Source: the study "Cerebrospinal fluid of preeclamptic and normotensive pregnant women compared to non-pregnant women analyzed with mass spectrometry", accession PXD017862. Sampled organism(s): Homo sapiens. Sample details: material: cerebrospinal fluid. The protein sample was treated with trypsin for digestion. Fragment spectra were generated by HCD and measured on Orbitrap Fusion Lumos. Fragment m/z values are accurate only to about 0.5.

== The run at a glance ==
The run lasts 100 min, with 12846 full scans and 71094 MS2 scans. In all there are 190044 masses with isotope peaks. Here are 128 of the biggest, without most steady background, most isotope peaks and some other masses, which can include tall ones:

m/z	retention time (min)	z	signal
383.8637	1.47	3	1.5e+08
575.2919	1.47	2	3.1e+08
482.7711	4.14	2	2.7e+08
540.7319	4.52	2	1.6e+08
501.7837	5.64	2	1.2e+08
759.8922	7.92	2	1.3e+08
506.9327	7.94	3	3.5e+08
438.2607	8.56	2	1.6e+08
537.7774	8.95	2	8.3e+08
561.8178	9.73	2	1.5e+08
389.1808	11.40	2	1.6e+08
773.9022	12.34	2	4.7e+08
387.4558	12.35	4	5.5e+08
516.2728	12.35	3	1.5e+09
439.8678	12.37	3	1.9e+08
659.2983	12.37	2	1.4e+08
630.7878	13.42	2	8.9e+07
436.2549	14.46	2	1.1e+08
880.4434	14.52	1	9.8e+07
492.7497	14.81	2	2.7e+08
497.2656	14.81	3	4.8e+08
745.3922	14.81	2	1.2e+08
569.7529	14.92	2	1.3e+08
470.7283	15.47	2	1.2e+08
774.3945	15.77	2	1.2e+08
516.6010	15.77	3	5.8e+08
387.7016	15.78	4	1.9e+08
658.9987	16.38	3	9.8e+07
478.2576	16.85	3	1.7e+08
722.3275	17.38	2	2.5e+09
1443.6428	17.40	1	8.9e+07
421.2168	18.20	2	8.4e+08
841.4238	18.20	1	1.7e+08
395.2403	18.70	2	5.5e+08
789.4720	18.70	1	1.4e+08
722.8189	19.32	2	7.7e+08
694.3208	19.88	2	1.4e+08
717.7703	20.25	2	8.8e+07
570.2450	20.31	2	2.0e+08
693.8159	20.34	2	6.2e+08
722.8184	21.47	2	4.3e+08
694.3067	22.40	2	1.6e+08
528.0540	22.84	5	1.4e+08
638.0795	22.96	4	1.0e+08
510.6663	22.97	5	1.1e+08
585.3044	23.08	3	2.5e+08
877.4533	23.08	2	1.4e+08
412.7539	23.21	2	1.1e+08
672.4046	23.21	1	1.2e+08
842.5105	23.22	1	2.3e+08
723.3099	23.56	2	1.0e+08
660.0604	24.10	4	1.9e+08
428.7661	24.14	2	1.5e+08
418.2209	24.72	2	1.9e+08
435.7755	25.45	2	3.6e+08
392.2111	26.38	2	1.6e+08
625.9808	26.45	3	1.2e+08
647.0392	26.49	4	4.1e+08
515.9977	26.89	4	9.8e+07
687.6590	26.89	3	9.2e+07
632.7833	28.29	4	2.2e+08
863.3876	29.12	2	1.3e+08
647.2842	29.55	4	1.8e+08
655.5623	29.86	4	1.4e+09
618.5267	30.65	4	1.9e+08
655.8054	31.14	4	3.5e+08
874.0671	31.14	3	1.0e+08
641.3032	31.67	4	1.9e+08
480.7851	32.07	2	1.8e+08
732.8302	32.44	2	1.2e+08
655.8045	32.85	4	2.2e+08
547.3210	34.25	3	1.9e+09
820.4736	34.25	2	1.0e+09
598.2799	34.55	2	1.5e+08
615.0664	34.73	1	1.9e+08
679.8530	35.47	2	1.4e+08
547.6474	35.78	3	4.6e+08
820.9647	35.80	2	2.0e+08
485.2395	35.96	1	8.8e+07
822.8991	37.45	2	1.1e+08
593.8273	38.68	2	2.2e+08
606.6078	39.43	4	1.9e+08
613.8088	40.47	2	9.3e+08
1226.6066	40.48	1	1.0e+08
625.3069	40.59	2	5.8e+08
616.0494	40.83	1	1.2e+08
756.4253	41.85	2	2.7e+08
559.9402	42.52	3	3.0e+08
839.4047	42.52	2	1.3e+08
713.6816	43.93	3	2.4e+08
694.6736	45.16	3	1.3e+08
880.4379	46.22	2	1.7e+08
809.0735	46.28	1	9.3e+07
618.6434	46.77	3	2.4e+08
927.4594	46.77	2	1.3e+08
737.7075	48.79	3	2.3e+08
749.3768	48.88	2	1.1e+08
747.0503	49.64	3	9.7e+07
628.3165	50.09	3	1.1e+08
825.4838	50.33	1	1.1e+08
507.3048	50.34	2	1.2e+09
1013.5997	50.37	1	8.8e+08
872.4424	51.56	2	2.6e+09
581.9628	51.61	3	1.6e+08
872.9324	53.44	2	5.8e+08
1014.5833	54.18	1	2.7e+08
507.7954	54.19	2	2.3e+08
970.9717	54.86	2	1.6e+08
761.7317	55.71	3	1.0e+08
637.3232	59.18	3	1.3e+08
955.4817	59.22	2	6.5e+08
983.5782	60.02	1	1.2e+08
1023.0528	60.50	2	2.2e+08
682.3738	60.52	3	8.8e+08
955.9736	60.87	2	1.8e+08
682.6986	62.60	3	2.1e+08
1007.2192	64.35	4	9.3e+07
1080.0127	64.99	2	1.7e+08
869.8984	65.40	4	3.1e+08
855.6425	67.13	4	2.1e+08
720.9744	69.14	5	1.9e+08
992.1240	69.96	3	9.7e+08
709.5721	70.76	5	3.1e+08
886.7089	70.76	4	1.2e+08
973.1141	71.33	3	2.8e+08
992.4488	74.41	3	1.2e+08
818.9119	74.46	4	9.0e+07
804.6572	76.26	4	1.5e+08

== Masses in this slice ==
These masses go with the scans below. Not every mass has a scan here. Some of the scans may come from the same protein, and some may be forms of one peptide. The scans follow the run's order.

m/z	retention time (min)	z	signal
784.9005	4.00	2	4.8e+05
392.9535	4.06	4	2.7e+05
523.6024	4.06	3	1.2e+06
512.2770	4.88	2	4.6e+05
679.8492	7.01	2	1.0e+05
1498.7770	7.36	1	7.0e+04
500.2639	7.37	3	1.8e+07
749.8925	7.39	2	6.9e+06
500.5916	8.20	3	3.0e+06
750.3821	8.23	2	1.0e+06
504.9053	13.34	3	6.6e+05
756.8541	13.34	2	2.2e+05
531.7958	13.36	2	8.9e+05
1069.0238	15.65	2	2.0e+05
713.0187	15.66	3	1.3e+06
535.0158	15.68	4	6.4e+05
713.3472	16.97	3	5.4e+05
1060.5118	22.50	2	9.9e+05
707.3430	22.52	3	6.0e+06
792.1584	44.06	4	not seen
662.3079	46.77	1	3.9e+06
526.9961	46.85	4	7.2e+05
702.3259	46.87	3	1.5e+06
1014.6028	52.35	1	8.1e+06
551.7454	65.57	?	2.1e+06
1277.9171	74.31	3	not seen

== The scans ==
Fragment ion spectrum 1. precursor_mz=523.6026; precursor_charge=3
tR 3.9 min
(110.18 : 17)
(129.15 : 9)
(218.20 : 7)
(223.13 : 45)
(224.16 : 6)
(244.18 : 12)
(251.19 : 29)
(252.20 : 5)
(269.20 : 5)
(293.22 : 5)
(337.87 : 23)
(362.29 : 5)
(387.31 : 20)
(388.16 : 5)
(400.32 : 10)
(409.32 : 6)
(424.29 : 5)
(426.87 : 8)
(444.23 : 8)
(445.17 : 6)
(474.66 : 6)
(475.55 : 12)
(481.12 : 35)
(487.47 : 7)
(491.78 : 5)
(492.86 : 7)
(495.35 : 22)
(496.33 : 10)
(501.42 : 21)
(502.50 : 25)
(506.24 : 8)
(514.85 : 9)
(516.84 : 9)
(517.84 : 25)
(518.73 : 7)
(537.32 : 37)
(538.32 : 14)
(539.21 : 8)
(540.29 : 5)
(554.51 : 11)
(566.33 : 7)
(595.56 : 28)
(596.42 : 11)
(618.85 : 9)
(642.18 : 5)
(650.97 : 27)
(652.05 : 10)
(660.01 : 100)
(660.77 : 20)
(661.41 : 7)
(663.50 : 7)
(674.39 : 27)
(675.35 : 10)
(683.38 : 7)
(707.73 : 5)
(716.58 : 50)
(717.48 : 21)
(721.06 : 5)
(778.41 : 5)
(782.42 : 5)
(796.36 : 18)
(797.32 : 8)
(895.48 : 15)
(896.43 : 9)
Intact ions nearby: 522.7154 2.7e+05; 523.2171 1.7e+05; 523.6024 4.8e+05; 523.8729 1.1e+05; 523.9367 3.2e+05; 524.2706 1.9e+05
Suggested sequence: HIEGETEVHHRPK
Confidence in the match: confident, 99%
Alternative assignments: nothing close
Protein: Cadherin-18 (CDH18, Q13634)
Peak annotations: {"244.18": "y2", "400.32": "y3", "537.32": "y4", "269.20": "y4^2+", "674.39": "y5", "337.87": "y5^2+", "387.31": "y6^2+", "502.50": "y8^2+", "595.56": "y10^2+", "660.01": "y11^2+", "716.58": "y12^2+", "251.19": "b2", "566.33": "b5", "796.36": "b7", "895.48": "b8", "516.84": "b9^2+", "663.50": "b11^2+", "129.15": "y1-18", "650.97": "y11-18^2+", "362.29": "b3-18", "778.41": "b7-18", "223.13": "a2", "517.84": "precursor-18^3+", "110.18": "immonium H", "675.35": "y5 iso1", "797.32": "b7 iso1", "896.43": "b8 iso1"}

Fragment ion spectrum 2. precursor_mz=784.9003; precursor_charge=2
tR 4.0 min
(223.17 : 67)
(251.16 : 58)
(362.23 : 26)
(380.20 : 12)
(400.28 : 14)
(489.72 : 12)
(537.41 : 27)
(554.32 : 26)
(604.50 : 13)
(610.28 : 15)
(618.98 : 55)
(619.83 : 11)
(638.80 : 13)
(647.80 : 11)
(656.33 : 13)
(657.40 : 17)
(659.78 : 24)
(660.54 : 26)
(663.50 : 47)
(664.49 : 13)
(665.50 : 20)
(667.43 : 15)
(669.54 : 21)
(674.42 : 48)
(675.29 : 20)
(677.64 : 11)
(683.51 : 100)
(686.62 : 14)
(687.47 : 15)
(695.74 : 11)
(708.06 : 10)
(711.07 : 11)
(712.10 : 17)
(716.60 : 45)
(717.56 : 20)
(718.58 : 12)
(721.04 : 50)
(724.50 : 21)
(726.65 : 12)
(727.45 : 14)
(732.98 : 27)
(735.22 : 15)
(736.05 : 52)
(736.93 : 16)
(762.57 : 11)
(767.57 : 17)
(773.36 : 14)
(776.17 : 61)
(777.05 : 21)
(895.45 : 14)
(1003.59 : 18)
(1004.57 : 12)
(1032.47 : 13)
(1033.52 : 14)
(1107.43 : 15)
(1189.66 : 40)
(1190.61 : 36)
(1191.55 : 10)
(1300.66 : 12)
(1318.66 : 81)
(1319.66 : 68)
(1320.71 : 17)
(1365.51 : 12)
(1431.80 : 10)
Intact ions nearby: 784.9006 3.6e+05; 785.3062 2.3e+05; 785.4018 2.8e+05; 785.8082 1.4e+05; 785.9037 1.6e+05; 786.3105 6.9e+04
The same neutral mass as scan 1, at another charge and at about the same time. Recurring here: that scan's b2, b8, b11^2+, y3, y4, y5, y11^2+ and y12^2+.
Suggested sequence: HIEGETEVHHRPK
Confidence in the match: confident, 99%
Alternative assignments: nothing close
Protein: Cadherin-18 (CDH18, Q13634)
Peak annotations: {"400.28": "y3", "537.41": "y4", "674.42": "y5", "773.36": "y6", "1003.59": "y8", "1189.66": "y10", "1318.66": "y11", "659.78": "y11^2+", "1431.80": "y12", "716.60": "y12^2+", "251.16": "b2", "380.20": "b3", "667.43": "b6", "895.45": "b8", "1032.47": "b9", "663.50": "b11^2+", "712.10": "b12^2+", "656.33": "y5-18", "657.40": "y5-17", "1300.66": "y11-18", "362.23": "b3-18", "223.17": "a2", "776.17": "precursor-18^2+", "675.29": "y5 iso1", "1004.57": "y8 iso1", "1190.61": "y10 iso1", "1319.66": "y11 iso1"}

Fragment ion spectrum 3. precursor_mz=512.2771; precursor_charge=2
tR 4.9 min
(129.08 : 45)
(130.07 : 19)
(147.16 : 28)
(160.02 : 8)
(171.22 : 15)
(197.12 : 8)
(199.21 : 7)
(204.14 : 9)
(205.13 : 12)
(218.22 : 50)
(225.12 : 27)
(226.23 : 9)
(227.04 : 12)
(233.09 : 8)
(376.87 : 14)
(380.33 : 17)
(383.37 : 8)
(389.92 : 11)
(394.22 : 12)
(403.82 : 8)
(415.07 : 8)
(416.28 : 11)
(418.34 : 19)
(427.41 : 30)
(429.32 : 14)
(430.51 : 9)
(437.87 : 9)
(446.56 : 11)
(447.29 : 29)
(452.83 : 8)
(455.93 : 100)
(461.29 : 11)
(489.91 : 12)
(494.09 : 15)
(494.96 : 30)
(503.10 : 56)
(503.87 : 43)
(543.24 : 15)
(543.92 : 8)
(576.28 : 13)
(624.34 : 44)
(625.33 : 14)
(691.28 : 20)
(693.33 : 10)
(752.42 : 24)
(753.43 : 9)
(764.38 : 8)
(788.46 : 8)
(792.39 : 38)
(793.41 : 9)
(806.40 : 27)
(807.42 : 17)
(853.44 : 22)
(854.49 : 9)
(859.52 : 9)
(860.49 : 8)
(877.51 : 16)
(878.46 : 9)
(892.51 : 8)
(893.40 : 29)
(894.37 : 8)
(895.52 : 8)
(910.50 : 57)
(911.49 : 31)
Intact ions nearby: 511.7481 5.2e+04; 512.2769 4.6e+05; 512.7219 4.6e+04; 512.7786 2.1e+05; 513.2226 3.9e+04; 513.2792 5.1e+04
Suggested sequence: IGTKYNEAK
Confidence in the match: confident, 99%
Alternative assignments: nothing close
Protein: Receptor-type tyrosine-protein phosphatase zeta (PTPRZ1, P23471)
Peak annotations: {"147.16": "y1", "218.22": "y2", "461.29": "y4", "624.34": "y5", "752.42": "y6", "376.87": "y6^2+", "853.44": "y7", "427.41": "y7^2+", "910.50": "y8", "455.93": "y8^2+", "171.22": "b2", "806.40": "b7", "403.82": "b7^2+", "877.51": "b8", "129.08": "y1-18", "892.51": "y8-18", "788.46": "b7-18", "859.52": "b8-18", "503.10": "precursor-18^2+", "625.33": "y5 iso1", "753.43": "y6 iso1", "807.42": "b7 iso1", "854.49": "y7 iso1", "878.46": "b8 iso1", "911.49": "y8 iso1"}

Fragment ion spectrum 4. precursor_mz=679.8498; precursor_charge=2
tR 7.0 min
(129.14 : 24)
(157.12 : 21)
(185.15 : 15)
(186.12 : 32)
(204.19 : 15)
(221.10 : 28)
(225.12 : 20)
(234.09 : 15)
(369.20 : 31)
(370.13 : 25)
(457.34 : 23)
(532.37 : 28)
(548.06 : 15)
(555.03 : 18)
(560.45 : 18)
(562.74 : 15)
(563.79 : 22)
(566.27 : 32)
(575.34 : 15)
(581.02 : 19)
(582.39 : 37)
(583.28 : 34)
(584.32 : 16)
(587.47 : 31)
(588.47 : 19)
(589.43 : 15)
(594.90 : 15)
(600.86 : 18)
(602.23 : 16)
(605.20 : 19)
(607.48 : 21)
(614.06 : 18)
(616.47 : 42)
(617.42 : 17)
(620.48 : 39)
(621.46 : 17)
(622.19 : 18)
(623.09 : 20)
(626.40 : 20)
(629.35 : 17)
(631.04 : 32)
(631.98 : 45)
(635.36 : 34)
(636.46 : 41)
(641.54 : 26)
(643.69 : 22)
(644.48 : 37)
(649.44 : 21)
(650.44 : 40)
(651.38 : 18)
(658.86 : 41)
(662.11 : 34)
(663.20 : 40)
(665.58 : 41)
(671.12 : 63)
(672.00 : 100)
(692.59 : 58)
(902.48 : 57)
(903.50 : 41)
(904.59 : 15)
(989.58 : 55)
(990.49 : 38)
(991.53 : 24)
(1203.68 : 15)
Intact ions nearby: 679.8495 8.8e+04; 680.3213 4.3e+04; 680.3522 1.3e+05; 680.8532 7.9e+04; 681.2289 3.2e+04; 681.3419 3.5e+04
Suggested sequence: SPGKSPSAN[Deamidated]GLSQK
Confidence in the match: tentative, 55%
Alternative assignments: SPGKSPSANGLSQ[Deamidated]K - doubtful, 5%; anything else - tentative, 40%
Protein: Receptor-type tyrosine-protein phosphatase zeta (PTPRZ1, P23471), if the peptide is right
Peak annotations (best match): {"532.37": "y5", "902.48": "y9", "989.58": "y10", "636.46": "y13^2+", "185.15": "b2", "457.34": "b5", "129.14": "y1-18", "629.35": "y6-18", "157.12": "a2", "671.12": "precursor-18^2+", "903.50": "y9 iso1", "990.49": "y10 iso1"}

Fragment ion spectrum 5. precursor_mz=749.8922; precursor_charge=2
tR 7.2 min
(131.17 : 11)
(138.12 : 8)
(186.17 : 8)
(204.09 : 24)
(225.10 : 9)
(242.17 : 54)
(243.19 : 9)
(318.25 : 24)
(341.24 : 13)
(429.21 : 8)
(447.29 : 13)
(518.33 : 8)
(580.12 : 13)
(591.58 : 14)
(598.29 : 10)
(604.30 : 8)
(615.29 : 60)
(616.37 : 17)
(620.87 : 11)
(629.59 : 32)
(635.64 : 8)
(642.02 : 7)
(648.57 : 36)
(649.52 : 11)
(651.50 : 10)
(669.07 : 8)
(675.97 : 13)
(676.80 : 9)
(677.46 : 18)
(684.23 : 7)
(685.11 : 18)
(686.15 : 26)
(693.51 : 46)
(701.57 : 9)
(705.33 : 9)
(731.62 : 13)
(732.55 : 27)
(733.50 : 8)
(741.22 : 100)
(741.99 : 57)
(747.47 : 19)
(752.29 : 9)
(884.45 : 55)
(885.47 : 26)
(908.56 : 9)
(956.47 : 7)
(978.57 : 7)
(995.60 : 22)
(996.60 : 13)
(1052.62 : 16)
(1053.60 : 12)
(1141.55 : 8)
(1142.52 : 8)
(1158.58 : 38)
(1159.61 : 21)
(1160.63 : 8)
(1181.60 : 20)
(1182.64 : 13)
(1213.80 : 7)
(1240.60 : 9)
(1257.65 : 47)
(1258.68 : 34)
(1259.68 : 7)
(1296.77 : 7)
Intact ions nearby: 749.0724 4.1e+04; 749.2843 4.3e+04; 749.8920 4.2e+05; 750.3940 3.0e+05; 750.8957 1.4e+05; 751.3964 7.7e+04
Suggested sequence: IQVYSRHPAENGK
Confidence in the match: confident, 99%
Alternative assignments: nothing close
Protein: Beta-2-microglobulin (B2M, P61769)
Peak annotations: {"204.09": "y2", "318.25": "y3", "447.29": "y4", "518.33": "y5", "615.29": "y6", "752.29": "y7", "908.56": "y8", "995.60": "y9", "1158.58": "y10", "1257.65": "y11", "629.59": "y11^2+", "693.51": "y12^2+", "242.17": "b2", "341.24": "b3", "747.47": "b6", "884.45": "b7", "1052.62": "b9", "1181.60": "b10", "648.57": "b11^2+", "186.17": "y2-18", "429.21": "y4-18", "598.29": "y6-17", "978.57": "y9-17", "1141.55": "y10-17", "1240.60": "y11-17", "684.23": "y12-18^2+", "225.10": "b2-17", "741.22": "precursor-18^2+", "616.37": "y6 iso1", "885.47": "b7 iso1", "996.60": "y9 iso1", "1053.60": "b9 iso1", "1159.61": "y10 iso1", "1182.64": "b10 iso1", "1258.68": "y11 iso1"}

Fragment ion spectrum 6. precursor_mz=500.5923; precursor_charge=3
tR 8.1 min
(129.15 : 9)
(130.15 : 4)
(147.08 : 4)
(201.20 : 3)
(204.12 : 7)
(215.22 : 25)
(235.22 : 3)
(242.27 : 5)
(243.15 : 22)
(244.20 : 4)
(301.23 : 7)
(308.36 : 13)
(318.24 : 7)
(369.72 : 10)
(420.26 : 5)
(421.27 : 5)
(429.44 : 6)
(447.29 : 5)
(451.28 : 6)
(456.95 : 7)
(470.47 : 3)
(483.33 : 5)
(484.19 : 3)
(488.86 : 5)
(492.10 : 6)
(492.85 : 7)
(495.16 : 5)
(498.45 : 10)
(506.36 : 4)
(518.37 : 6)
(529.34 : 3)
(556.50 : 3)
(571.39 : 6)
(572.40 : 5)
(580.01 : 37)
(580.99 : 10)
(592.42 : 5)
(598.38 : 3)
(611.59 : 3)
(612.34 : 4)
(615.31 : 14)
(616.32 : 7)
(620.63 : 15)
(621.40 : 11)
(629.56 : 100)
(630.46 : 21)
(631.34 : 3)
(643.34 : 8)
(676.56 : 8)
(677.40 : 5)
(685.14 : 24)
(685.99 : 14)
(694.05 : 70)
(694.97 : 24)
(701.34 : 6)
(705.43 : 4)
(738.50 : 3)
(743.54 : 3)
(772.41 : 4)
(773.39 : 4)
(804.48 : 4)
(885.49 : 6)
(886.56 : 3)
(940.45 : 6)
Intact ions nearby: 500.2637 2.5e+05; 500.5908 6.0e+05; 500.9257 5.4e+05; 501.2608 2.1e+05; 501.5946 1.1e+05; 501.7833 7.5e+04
Against scan 5, this peptide measures about 0.99 Da heavier. Shared peaks include scan 5's y2, y3, y4, y6 and y11^2+.
Suggested sequence: IQ[Deamidated]VYSRHPAENGK
Confidence in the match: confident, 99%
Alternative assignments: nothing close
Protein: Beta-2-microglobulin (B2M, P61769)
Peak annotations: {"147.08": "y1", "204.12": "y2", "318.24": "y3", "447.29": "y4", "615.31": "y6", "308.36": "y6^2+", "498.45": "y9^2+", "580.01": "y10^2+", "629.56": "y11^2+", "694.05": "y12^2+", "243.15": "b2", "885.49": "b7", "129.15": "y1-18", "685.14": "y12-18^2+", "215.22": "a2", "620.63": "y11-18^2+ or y11-17^2+", "616.32": "y6 iso1", "886.56": "b7 iso1"}

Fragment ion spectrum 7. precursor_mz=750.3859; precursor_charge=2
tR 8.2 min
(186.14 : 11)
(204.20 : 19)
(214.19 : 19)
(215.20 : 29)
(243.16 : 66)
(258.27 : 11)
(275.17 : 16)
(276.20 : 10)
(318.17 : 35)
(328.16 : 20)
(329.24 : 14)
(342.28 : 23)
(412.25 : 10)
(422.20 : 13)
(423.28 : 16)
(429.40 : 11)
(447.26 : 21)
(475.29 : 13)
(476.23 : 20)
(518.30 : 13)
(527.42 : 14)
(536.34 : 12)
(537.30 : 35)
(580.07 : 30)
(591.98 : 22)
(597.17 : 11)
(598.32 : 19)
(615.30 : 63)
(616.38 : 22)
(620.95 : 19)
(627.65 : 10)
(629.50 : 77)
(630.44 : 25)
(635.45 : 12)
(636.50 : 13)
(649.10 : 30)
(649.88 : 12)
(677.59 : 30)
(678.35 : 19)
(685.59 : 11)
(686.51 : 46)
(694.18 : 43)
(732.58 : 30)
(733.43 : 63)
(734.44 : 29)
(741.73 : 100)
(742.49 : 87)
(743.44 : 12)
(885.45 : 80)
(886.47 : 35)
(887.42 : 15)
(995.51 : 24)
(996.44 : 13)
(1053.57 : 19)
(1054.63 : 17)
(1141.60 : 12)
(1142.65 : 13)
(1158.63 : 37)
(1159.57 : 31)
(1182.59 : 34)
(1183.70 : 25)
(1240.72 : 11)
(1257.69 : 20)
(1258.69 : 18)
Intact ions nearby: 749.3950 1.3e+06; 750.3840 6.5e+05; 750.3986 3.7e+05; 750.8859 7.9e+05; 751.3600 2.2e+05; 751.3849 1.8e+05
Same neutral mass as scan 6, in a different charge state and at about the same time. Recurring here: that scan's b7, y2, y3, y4, y6, y10^2+, y11^2+ and y12^2+.
Suggested sequence: IQ[Deamidated]VYSRHPAENGK
Confidence in the match: confident, 99%
Alternative assignments: nothing close
Protein: Beta-2-microglobulin (B2M, P61769)
Peak annotations: {"204.20": "y2", "318.17": "y3", "447.26": "y4", "518.30": "y5", "615.30": "y6", "995.51": "y9", "1158.63": "y10", "580.07": "y10^2+", "1257.69": "y11", "629.50": "y11^2+", "694.18": "y12^2+", "243.16": "b2", "342.28": "b3", "885.45": "b7", "1053.57": "b9", "527.42": "b9^2+", "1182.59": "b10", "591.98": "b10^2+", "186.14": "y2-18", "598.32": "y6-17", "215.20": "a2", "741.73": "precursor-18^2+", "616.38": "y6 iso1", "886.47": "b7 iso1", "996.44": "y9 iso1", "1159.57": "y10 iso1", "1183.70": "b10 iso1", "1258.69": "y11 iso1"}

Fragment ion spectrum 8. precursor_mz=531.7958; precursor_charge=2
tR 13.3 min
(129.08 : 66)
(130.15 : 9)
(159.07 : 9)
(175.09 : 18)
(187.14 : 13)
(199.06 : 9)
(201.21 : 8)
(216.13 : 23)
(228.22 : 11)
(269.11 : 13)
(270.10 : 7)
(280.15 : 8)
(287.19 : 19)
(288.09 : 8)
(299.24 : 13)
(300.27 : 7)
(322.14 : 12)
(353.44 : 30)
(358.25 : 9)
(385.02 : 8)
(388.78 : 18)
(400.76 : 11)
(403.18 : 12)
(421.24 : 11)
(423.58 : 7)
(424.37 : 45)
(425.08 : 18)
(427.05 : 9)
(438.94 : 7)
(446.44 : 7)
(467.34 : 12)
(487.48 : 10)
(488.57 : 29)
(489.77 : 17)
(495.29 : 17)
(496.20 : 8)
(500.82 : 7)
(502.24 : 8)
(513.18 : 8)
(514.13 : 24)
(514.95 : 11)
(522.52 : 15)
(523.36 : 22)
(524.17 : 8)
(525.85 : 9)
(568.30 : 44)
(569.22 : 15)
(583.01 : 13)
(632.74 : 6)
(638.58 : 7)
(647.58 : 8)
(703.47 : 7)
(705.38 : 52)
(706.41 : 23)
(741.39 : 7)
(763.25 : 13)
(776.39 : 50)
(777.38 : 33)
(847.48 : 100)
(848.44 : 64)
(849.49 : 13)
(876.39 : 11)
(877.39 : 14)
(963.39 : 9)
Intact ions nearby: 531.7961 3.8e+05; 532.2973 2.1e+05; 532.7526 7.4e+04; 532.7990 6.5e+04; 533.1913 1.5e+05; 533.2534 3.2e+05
Suggested sequence: SKAAHFVFR
Confidence in the match: confident, 99%
Alternative assignments: nothing close
Protein: Neural cell adhesion molecule 1 (NCAM1, P13591)
Peak annotations: {"175.09": "y1", "322.14": "y2", "421.24": "y3", "568.30": "y4", "705.38": "y5", "353.44": "y5^2+", "776.39": "y6", "388.78": "y6^2+", "847.48": "y7", "424.37": "y7^2+", "488.57": "y8^2+", "216.13": "b2", "287.19": "b3", "358.25": "b4", "495.29": "b5", "741.39": "b7", "403.18": "y3-18", "199.06": "b2-17", "269.11": "b3-18", "569.22": "y4 iso1", "706.41": "y5 iso1", "848.44": "y7 iso1"}

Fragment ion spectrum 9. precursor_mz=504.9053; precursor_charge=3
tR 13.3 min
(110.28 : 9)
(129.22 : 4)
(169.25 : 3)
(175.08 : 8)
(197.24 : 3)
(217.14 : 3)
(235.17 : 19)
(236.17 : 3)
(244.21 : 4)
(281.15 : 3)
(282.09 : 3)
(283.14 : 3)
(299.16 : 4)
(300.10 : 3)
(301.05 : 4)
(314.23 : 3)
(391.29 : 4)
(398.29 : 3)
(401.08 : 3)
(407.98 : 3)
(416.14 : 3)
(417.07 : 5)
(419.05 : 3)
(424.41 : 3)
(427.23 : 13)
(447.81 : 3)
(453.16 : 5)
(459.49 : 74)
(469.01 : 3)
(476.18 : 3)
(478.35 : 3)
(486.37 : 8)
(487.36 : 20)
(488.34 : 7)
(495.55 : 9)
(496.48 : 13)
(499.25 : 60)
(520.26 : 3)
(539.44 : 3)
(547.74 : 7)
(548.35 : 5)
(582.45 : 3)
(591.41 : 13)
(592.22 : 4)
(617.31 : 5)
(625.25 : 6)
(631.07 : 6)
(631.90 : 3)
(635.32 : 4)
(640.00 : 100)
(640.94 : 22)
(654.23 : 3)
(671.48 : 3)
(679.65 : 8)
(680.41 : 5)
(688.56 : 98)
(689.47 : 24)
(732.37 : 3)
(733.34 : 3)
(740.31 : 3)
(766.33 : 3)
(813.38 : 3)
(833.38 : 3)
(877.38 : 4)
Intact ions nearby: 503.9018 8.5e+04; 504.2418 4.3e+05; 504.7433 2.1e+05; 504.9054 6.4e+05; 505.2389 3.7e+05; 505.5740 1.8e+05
Suggested sequence: HPPSPTRDECFAR
Confidence in the match: confident, 99%
Alternative assignments: nothing close
Protein: Extracellular matrix protein 1 (ECM1, Q16610)
Peak annotations: {"175.08": "y1", "625.25": "y5", "740.31": "y6", "547.74": "y9^2+", "591.41": "y10^2+", "640.00": "y11^2+", "427.23": "y11^3+", "688.56": "y12^2+", "459.49": "y12^3+", "235.17": "b2", "617.31": "b6", "217.14": "b2-18", "679.65": "y12-18^2+ or y12-17^2+"}

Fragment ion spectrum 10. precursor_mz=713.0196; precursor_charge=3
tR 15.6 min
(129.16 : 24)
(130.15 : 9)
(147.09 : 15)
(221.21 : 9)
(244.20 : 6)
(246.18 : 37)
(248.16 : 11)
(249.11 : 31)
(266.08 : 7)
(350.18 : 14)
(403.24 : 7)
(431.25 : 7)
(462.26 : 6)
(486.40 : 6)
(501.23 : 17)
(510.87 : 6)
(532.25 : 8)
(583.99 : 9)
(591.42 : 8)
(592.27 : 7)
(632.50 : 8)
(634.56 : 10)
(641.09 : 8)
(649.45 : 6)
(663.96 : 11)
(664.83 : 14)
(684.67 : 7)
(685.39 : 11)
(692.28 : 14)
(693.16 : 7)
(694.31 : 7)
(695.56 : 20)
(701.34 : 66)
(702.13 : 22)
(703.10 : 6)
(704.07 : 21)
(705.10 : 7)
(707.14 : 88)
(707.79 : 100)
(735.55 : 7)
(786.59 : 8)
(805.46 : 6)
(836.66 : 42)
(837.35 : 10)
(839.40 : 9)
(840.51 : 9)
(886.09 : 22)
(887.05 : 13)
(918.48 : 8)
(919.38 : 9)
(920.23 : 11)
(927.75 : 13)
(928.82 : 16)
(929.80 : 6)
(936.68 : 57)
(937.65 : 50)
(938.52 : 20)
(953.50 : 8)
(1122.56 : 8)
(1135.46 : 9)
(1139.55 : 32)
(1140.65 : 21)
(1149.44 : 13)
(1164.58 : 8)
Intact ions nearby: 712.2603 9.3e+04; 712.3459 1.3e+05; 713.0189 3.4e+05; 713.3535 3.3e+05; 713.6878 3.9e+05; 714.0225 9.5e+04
Suggested sequence: QHTVTTTTKGENFTETDVK
Confidence in the match: confident, 99%
Alternative assignments: nothing close
Protein: Major prion protein (PRNP, P04156)
Peak annotations: {"147.09": "y1", "246.18": "y2", "462.26": "y4", "591.42": "y5", "692.28": "y6", "839.40": "y7", "953.50": "y8", "1139.55": "y10", "634.56": "y11^2+", "735.55": "y13^2+", "836.66": "y15^2+", "886.09": "y16^2+", "936.68": "y17^2+", "266.08": "b2", "129.16": "y1-18", "1122.56": "y10-17", "248.16": "b2-18", "249.11": "b2-17", "350.18": "b3-17", "583.99": "b11-18^2+", "707.14": "precursor-18^3+", "693.16": "y6 iso1", "1140.65": "y10 iso1"}

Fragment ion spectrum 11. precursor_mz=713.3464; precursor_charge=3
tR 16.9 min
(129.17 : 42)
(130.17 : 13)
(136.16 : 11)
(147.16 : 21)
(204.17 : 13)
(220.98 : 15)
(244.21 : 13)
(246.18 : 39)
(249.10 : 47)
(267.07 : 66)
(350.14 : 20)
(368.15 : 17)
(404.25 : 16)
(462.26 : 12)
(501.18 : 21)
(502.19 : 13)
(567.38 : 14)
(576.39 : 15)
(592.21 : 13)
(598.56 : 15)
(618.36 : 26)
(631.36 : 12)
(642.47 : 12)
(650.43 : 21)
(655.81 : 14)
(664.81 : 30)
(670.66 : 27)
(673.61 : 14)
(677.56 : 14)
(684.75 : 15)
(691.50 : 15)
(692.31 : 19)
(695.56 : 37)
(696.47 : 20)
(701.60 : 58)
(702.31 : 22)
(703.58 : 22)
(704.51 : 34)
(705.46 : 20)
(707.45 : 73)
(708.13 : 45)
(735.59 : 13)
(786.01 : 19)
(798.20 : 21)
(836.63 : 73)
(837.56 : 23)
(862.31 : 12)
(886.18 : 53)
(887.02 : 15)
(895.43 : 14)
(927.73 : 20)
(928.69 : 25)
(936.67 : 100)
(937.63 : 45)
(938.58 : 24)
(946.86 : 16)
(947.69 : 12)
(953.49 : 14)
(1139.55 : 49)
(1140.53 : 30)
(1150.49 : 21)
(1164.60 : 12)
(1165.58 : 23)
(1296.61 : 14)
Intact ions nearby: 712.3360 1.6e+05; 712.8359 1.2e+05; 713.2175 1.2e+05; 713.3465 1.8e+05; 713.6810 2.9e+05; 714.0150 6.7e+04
Compared with scan 10, the neutral mass is about 0.98 Da heavier. Shared peaks include scan 10's y4, y6, y8, y10, y13^2+, y15^2+, y16^2+ and y17^2+.
Suggested sequence: Q[Deamidated]HTVTTTTKGENFTETDVK
Confidence in the match: confident, 99%
Alternative assignments: nothing close
Protein: Major prion protein (PRNP, P04156)
Peak annotations: {"147.16": "y1", "246.18": "y2", "462.26": "y4", "692.31": "y6", "953.49": "y8", "1139.55": "y10", "684.75": "y12^2+", "735.59": "y13^2+", "786.01": "y14^2+", "836.63": "y15^2+", "886.18": "y16^2+", "936.67": "y17^2+", "670.66": "y18^3+", "267.07": "b2", "368.15": "b3", "650.43": "b12^2+", "946.86": "b17^2+", "129.17": "y1-18", "249.10": "b2-18", "350.14": "b3-18", "707.45": "precursor-18^3+", "1140.53": "y10 iso1"}

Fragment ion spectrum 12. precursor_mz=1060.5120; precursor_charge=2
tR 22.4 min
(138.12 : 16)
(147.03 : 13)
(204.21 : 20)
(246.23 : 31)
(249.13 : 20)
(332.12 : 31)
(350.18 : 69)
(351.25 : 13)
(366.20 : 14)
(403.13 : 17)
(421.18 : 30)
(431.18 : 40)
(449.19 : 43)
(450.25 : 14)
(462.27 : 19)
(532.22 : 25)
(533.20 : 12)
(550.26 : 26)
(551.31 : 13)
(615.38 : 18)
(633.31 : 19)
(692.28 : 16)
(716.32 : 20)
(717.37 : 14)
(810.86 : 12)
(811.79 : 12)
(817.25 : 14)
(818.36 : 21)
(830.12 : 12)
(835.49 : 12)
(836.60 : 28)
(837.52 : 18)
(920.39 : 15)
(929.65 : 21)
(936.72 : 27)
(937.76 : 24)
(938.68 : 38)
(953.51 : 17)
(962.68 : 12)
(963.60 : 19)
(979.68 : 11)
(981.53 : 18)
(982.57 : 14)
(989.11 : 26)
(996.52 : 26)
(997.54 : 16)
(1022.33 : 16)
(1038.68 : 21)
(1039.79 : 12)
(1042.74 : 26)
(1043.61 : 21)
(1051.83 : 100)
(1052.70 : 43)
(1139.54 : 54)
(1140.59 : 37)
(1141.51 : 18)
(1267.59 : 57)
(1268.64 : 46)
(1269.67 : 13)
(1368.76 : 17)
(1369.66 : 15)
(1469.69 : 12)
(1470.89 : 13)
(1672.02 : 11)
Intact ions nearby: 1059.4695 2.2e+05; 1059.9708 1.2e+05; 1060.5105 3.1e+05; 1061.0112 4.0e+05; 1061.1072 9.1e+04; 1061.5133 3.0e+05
Compared with scan 10, the neutral mass is about 17.03 Da lighter. Recurring here: scan 10's y1, y2, y4, y6, y8, y10, y15^2+ and y17^2+. Shifted by that mass: that scan's b2 to 249.13.
Suggested sequence: [Gln->pyro-Glu]-QHTVTTTTKGENFTETDVK
Confidence in the match: confident, 99%
Alternative assignments: nothing close
Protein: Major prion protein (PRNP, P04156)
Peak annotations: {"147.03": "y1", "246.23": "y2", "462.27": "y4", "692.28": "y6", "953.51": "y8", "1139.54": "y10", "1267.59": "y11", "1368.76": "y12", "1469.69": "y13", "836.60": "y15^2+", "936.72": "y17^2+", "249.13": "b2", "350.18": "b3", "449.19": "b4", "550.26": "b5", "981.53": "b9", "1038.68": "b10", "830.12": "b15^2+", "332.12": "b3-18", "431.18": "b4-18", "532.22": "b5-18", "633.31": "b6-18", "835.49": "b8-18", "963.60": "b9-18", "421.18": "a4", "1051.83": "precursor-18^2+", "351.25": "b3 iso1", "450.25": "b4 iso1", "551.31": "b5 iso1", "982.57": "b9 iso1", "1039.79": "b10 iso1", "1140.59": "y10 iso1", "1268.64": "y11 iso1", "1369.66": "y12 iso1"}

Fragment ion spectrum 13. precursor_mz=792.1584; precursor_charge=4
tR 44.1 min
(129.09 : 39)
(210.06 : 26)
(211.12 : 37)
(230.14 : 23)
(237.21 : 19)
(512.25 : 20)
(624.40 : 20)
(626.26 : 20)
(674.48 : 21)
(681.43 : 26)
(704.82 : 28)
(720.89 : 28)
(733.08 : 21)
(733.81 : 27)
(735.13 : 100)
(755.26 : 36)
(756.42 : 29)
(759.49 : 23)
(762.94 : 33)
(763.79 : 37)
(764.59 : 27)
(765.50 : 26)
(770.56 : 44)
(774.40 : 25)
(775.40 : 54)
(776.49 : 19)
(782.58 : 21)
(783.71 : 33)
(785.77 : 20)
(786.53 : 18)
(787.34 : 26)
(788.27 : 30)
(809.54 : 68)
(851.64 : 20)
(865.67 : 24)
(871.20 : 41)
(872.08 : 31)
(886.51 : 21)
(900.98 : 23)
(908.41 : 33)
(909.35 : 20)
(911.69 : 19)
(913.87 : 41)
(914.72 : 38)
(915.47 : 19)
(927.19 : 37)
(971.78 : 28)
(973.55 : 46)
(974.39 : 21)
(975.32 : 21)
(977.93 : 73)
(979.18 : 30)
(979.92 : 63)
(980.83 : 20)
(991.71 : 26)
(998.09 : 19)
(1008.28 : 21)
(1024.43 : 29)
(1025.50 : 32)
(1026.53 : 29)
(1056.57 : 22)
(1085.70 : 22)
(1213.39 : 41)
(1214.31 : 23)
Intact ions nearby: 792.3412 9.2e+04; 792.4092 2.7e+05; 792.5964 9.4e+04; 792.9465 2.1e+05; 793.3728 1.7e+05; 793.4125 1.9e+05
Suggested sequence: TQPVQGEPSAPKLEGQ[Deamidated]MGEDGNSIKVNLIK
Confidence in the match: doubtful, 30%
Alternative assignments: TQPVQ[Deamidated]GEPSAPKLEGQMGEDGNSIKVNLIK - doubtful, 20%; TQPVQGEPSAPKLEGQMGEDGNSIKVNLIK at M+1 - doubtful, 5%; anything else - tentative, 45%
Protein: Neural cell adhesion molecule 1 (NCAM1, P13591), if the peptide is right
Peak annotations (best match): {"1085.70": "y10", "759.49": "y14^2+", "973.55": "y18^2+", "1213.39": "y23^2+", "979.92": "y28^3+", "230.14": "b2", "129.09": "y1-18", "809.54": "y7-18 or y23^3+"}

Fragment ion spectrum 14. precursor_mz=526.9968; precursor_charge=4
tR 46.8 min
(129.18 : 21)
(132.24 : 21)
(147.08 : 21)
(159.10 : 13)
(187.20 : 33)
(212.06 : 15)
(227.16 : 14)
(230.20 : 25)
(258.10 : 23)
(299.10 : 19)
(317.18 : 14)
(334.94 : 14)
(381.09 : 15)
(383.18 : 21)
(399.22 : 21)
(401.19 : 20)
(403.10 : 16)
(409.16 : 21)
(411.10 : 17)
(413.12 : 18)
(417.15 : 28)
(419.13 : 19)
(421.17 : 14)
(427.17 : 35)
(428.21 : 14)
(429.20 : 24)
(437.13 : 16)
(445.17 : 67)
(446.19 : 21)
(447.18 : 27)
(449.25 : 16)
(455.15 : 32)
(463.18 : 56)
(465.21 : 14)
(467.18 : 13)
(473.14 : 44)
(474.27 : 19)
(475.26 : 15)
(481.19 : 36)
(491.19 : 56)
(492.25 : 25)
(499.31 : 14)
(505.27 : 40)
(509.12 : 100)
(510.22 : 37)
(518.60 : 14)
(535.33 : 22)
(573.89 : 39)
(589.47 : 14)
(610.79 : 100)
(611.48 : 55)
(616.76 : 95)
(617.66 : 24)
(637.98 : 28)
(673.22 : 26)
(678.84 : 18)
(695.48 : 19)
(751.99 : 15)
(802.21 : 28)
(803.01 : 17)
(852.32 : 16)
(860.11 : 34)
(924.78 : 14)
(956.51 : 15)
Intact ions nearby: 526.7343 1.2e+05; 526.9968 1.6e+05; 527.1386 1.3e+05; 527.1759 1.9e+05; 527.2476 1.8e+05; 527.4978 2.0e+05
Suggested sequence: AWEDTLDKYCDREYAVK
Confidence in the match: confident, 99%
Alternative assignments: nothing close
Protein: Extracellular matrix protein 1 (ECM1, Q16610)
Peak annotations: {"147.08": "y1", "317.18": "y3", "637.98": "y10^2+", "695.48": "y11^2+", "751.99": "y12^2+", "860.11": "y14^2+", "924.78": "y15^2+", "616.76": "y15^3+", "678.84": "y16^3+", "258.10": "b2", "129.18": "y1-18", "230.20": "a2", "383.18": "y9^3+ or y6^2+", "573.89": "y9^2+ or y14^3+", "159.10": "immonium W"}

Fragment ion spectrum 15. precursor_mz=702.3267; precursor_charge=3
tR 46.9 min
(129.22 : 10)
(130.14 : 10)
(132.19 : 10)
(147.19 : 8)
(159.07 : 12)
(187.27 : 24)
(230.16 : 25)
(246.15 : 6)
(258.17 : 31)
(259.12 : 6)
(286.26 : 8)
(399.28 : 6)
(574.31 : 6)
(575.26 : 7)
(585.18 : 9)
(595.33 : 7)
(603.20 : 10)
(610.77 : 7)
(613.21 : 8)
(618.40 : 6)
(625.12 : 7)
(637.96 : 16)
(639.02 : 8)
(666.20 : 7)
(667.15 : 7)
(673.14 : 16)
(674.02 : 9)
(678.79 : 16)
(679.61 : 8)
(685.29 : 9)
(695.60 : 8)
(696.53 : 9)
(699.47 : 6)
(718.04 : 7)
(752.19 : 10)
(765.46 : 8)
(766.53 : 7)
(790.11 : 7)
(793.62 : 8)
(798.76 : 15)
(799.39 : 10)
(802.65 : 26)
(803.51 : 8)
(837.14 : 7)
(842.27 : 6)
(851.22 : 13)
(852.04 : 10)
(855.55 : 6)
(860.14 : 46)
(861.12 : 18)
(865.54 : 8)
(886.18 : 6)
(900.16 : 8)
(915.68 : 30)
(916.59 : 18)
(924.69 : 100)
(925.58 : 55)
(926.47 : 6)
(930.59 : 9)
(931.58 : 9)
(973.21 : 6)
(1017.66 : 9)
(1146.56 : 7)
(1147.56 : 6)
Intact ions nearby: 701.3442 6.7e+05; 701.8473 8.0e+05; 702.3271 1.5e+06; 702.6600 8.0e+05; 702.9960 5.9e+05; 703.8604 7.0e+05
The same neutral mass as scan 14, at another charge and at about the same time. Shared peaks include that scan's b2, y1, y10^2+, y11^2+, y12^2+, y14^2+, y15^2+ and y16^3+.
Suggested sequence: AWEDTLDKYCDREYAVK
Confidence in the match: confident, 99%
Alternative assignments: nothing close
Protein: Extracellular matrix protein 1 (ECM1, Q16610)
Peak annotations: {"147.19": "y1", "246.15": "y2", "765.46": "y6", "1146.56": "y9", "637.96": "y10^2+", "695.60": "y11^2+", "752.19": "y12^2+", "802.65": "y13^2+", "860.14": "y14^2+", "924.69": "y15^2+", "1017.66": "y16^2+", "678.79": "y16^3+", "258.17": "b2", "603.20": "b5", "613.21": "b10^2+", "930.59": "b15^2+", "793.62": "y13-18^2+", "585.18": "b5-18", "230.16": "a2", "575.26": "a5", "696.53": "precursor-18^3+", "159.07": "immonium W", "1147.56": "y9 iso1"}

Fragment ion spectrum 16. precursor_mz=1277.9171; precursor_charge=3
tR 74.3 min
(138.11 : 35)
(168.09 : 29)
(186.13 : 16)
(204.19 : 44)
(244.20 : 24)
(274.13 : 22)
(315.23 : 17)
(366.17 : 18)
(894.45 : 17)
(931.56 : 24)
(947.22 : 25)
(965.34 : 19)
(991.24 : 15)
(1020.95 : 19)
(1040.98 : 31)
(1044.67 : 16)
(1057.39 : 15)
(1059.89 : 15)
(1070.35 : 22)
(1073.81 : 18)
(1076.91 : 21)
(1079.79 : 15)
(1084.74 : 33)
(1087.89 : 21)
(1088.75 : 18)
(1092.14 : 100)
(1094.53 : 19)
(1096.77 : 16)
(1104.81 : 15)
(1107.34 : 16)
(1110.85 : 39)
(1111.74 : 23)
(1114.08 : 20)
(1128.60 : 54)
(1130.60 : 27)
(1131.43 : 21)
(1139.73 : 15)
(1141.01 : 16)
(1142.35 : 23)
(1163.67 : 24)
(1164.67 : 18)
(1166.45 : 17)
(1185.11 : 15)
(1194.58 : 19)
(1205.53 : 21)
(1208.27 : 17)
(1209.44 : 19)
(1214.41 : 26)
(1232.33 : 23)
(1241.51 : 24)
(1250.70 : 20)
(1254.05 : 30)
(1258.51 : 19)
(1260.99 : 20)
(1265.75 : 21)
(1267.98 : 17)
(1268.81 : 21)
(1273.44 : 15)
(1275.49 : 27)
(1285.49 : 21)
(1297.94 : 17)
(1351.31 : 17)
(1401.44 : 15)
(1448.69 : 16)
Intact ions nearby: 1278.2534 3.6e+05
Suggested sequence: SIQYTDAGEYIC[Carbamidomethyl]TASNTIGQDSQSMYLEVQYAPK
Confidence in the match: tentative, 60%
Alternative assignments: anything else - tentative, 40%
Protein: Neural cell adhesion molecule 1 (NCAM1, P13591), if the peptide is right
Peak annotations: {"244.20": "y2", "315.23": "y3", "1110.85": "y9", "965.34": "b9", "1128.60": "b10", "1401.44": "b12", "1087.89": "b20^2+", "1241.51": "b11 or y10", "1111.74": "y9 iso1"}

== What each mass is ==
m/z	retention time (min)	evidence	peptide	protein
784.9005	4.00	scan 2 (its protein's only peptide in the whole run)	HIEGETEVHHRPK	CDH18 (rests on one peptide)
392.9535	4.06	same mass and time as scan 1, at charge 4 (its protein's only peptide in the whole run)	HIEGETEVHHRPK	CDH18 (rests on one peptide)
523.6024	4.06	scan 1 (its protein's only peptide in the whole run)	HIEGETEVHHRPK	CDH18 (rests on one peptide)
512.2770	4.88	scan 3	IGTKYNEAK	PTPRZ1
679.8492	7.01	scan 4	SPGKSPSAN[Deamidated]GLSQK (uncertain)	PTPRZ1, if the peptide is right
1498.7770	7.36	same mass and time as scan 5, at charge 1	IQVYSRHPAENGK	B2M
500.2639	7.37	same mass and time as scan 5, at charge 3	IQVYSRHPAENGK	B2M
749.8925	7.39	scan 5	IQVYSRHPAENGK	B2M
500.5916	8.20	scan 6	IQ[Deamidated]VYSRHPAENGK	B2M
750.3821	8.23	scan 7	IQ[Deamidated]VYSRHPAENGK	B2M
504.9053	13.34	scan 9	HPPSPTRDECFAR	ECM1
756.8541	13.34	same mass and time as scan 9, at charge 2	HPPSPTRDECFAR	ECM1
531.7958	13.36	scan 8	SKAAHFVFR	NCAM1
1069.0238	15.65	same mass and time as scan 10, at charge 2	QHTVTTTTKGENFTETDVK	PRNP
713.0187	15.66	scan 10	QHTVTTTTKGENFTETDVK	PRNP
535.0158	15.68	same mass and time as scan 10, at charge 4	QHTVTTTTKGENFTETDVK	PRNP
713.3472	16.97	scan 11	Q[Deamidated]HTVTTTTKGENFTETDVK	PRNP
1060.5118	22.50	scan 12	[Gln->pyro-Glu]-QHTVTTTTKGENFTETDVK	PRNP
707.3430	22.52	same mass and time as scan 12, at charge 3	[Gln->pyro-Glu]-QHTVTTTTKGENFTETDVK	PRNP
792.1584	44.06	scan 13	TQPVQGEPSAPKLEGQ[Deamidated]MGEDGNSIKVNLIK (only a guess)	NCAM1, if the peptide is right
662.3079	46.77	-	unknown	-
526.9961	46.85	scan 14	AWEDTLDKYCDREYAVK	ECM1
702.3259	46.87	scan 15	AWEDTLDKYCDREYAVK	ECM1
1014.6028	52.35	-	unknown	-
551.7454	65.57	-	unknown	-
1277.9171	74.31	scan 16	SIQYTDAGEYIC[Carbamidomethyl]TASNTIGQDSQSMYLEVQYAPK (uncertain)	NCAM1, if the peptide is right

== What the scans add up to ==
- Scans 9, 14 and 15: 2 peptides of Extracellular matrix protein 1 (ECM1, Q16610). These scans cover residues 361-377 and 386-398 of its 540 residues.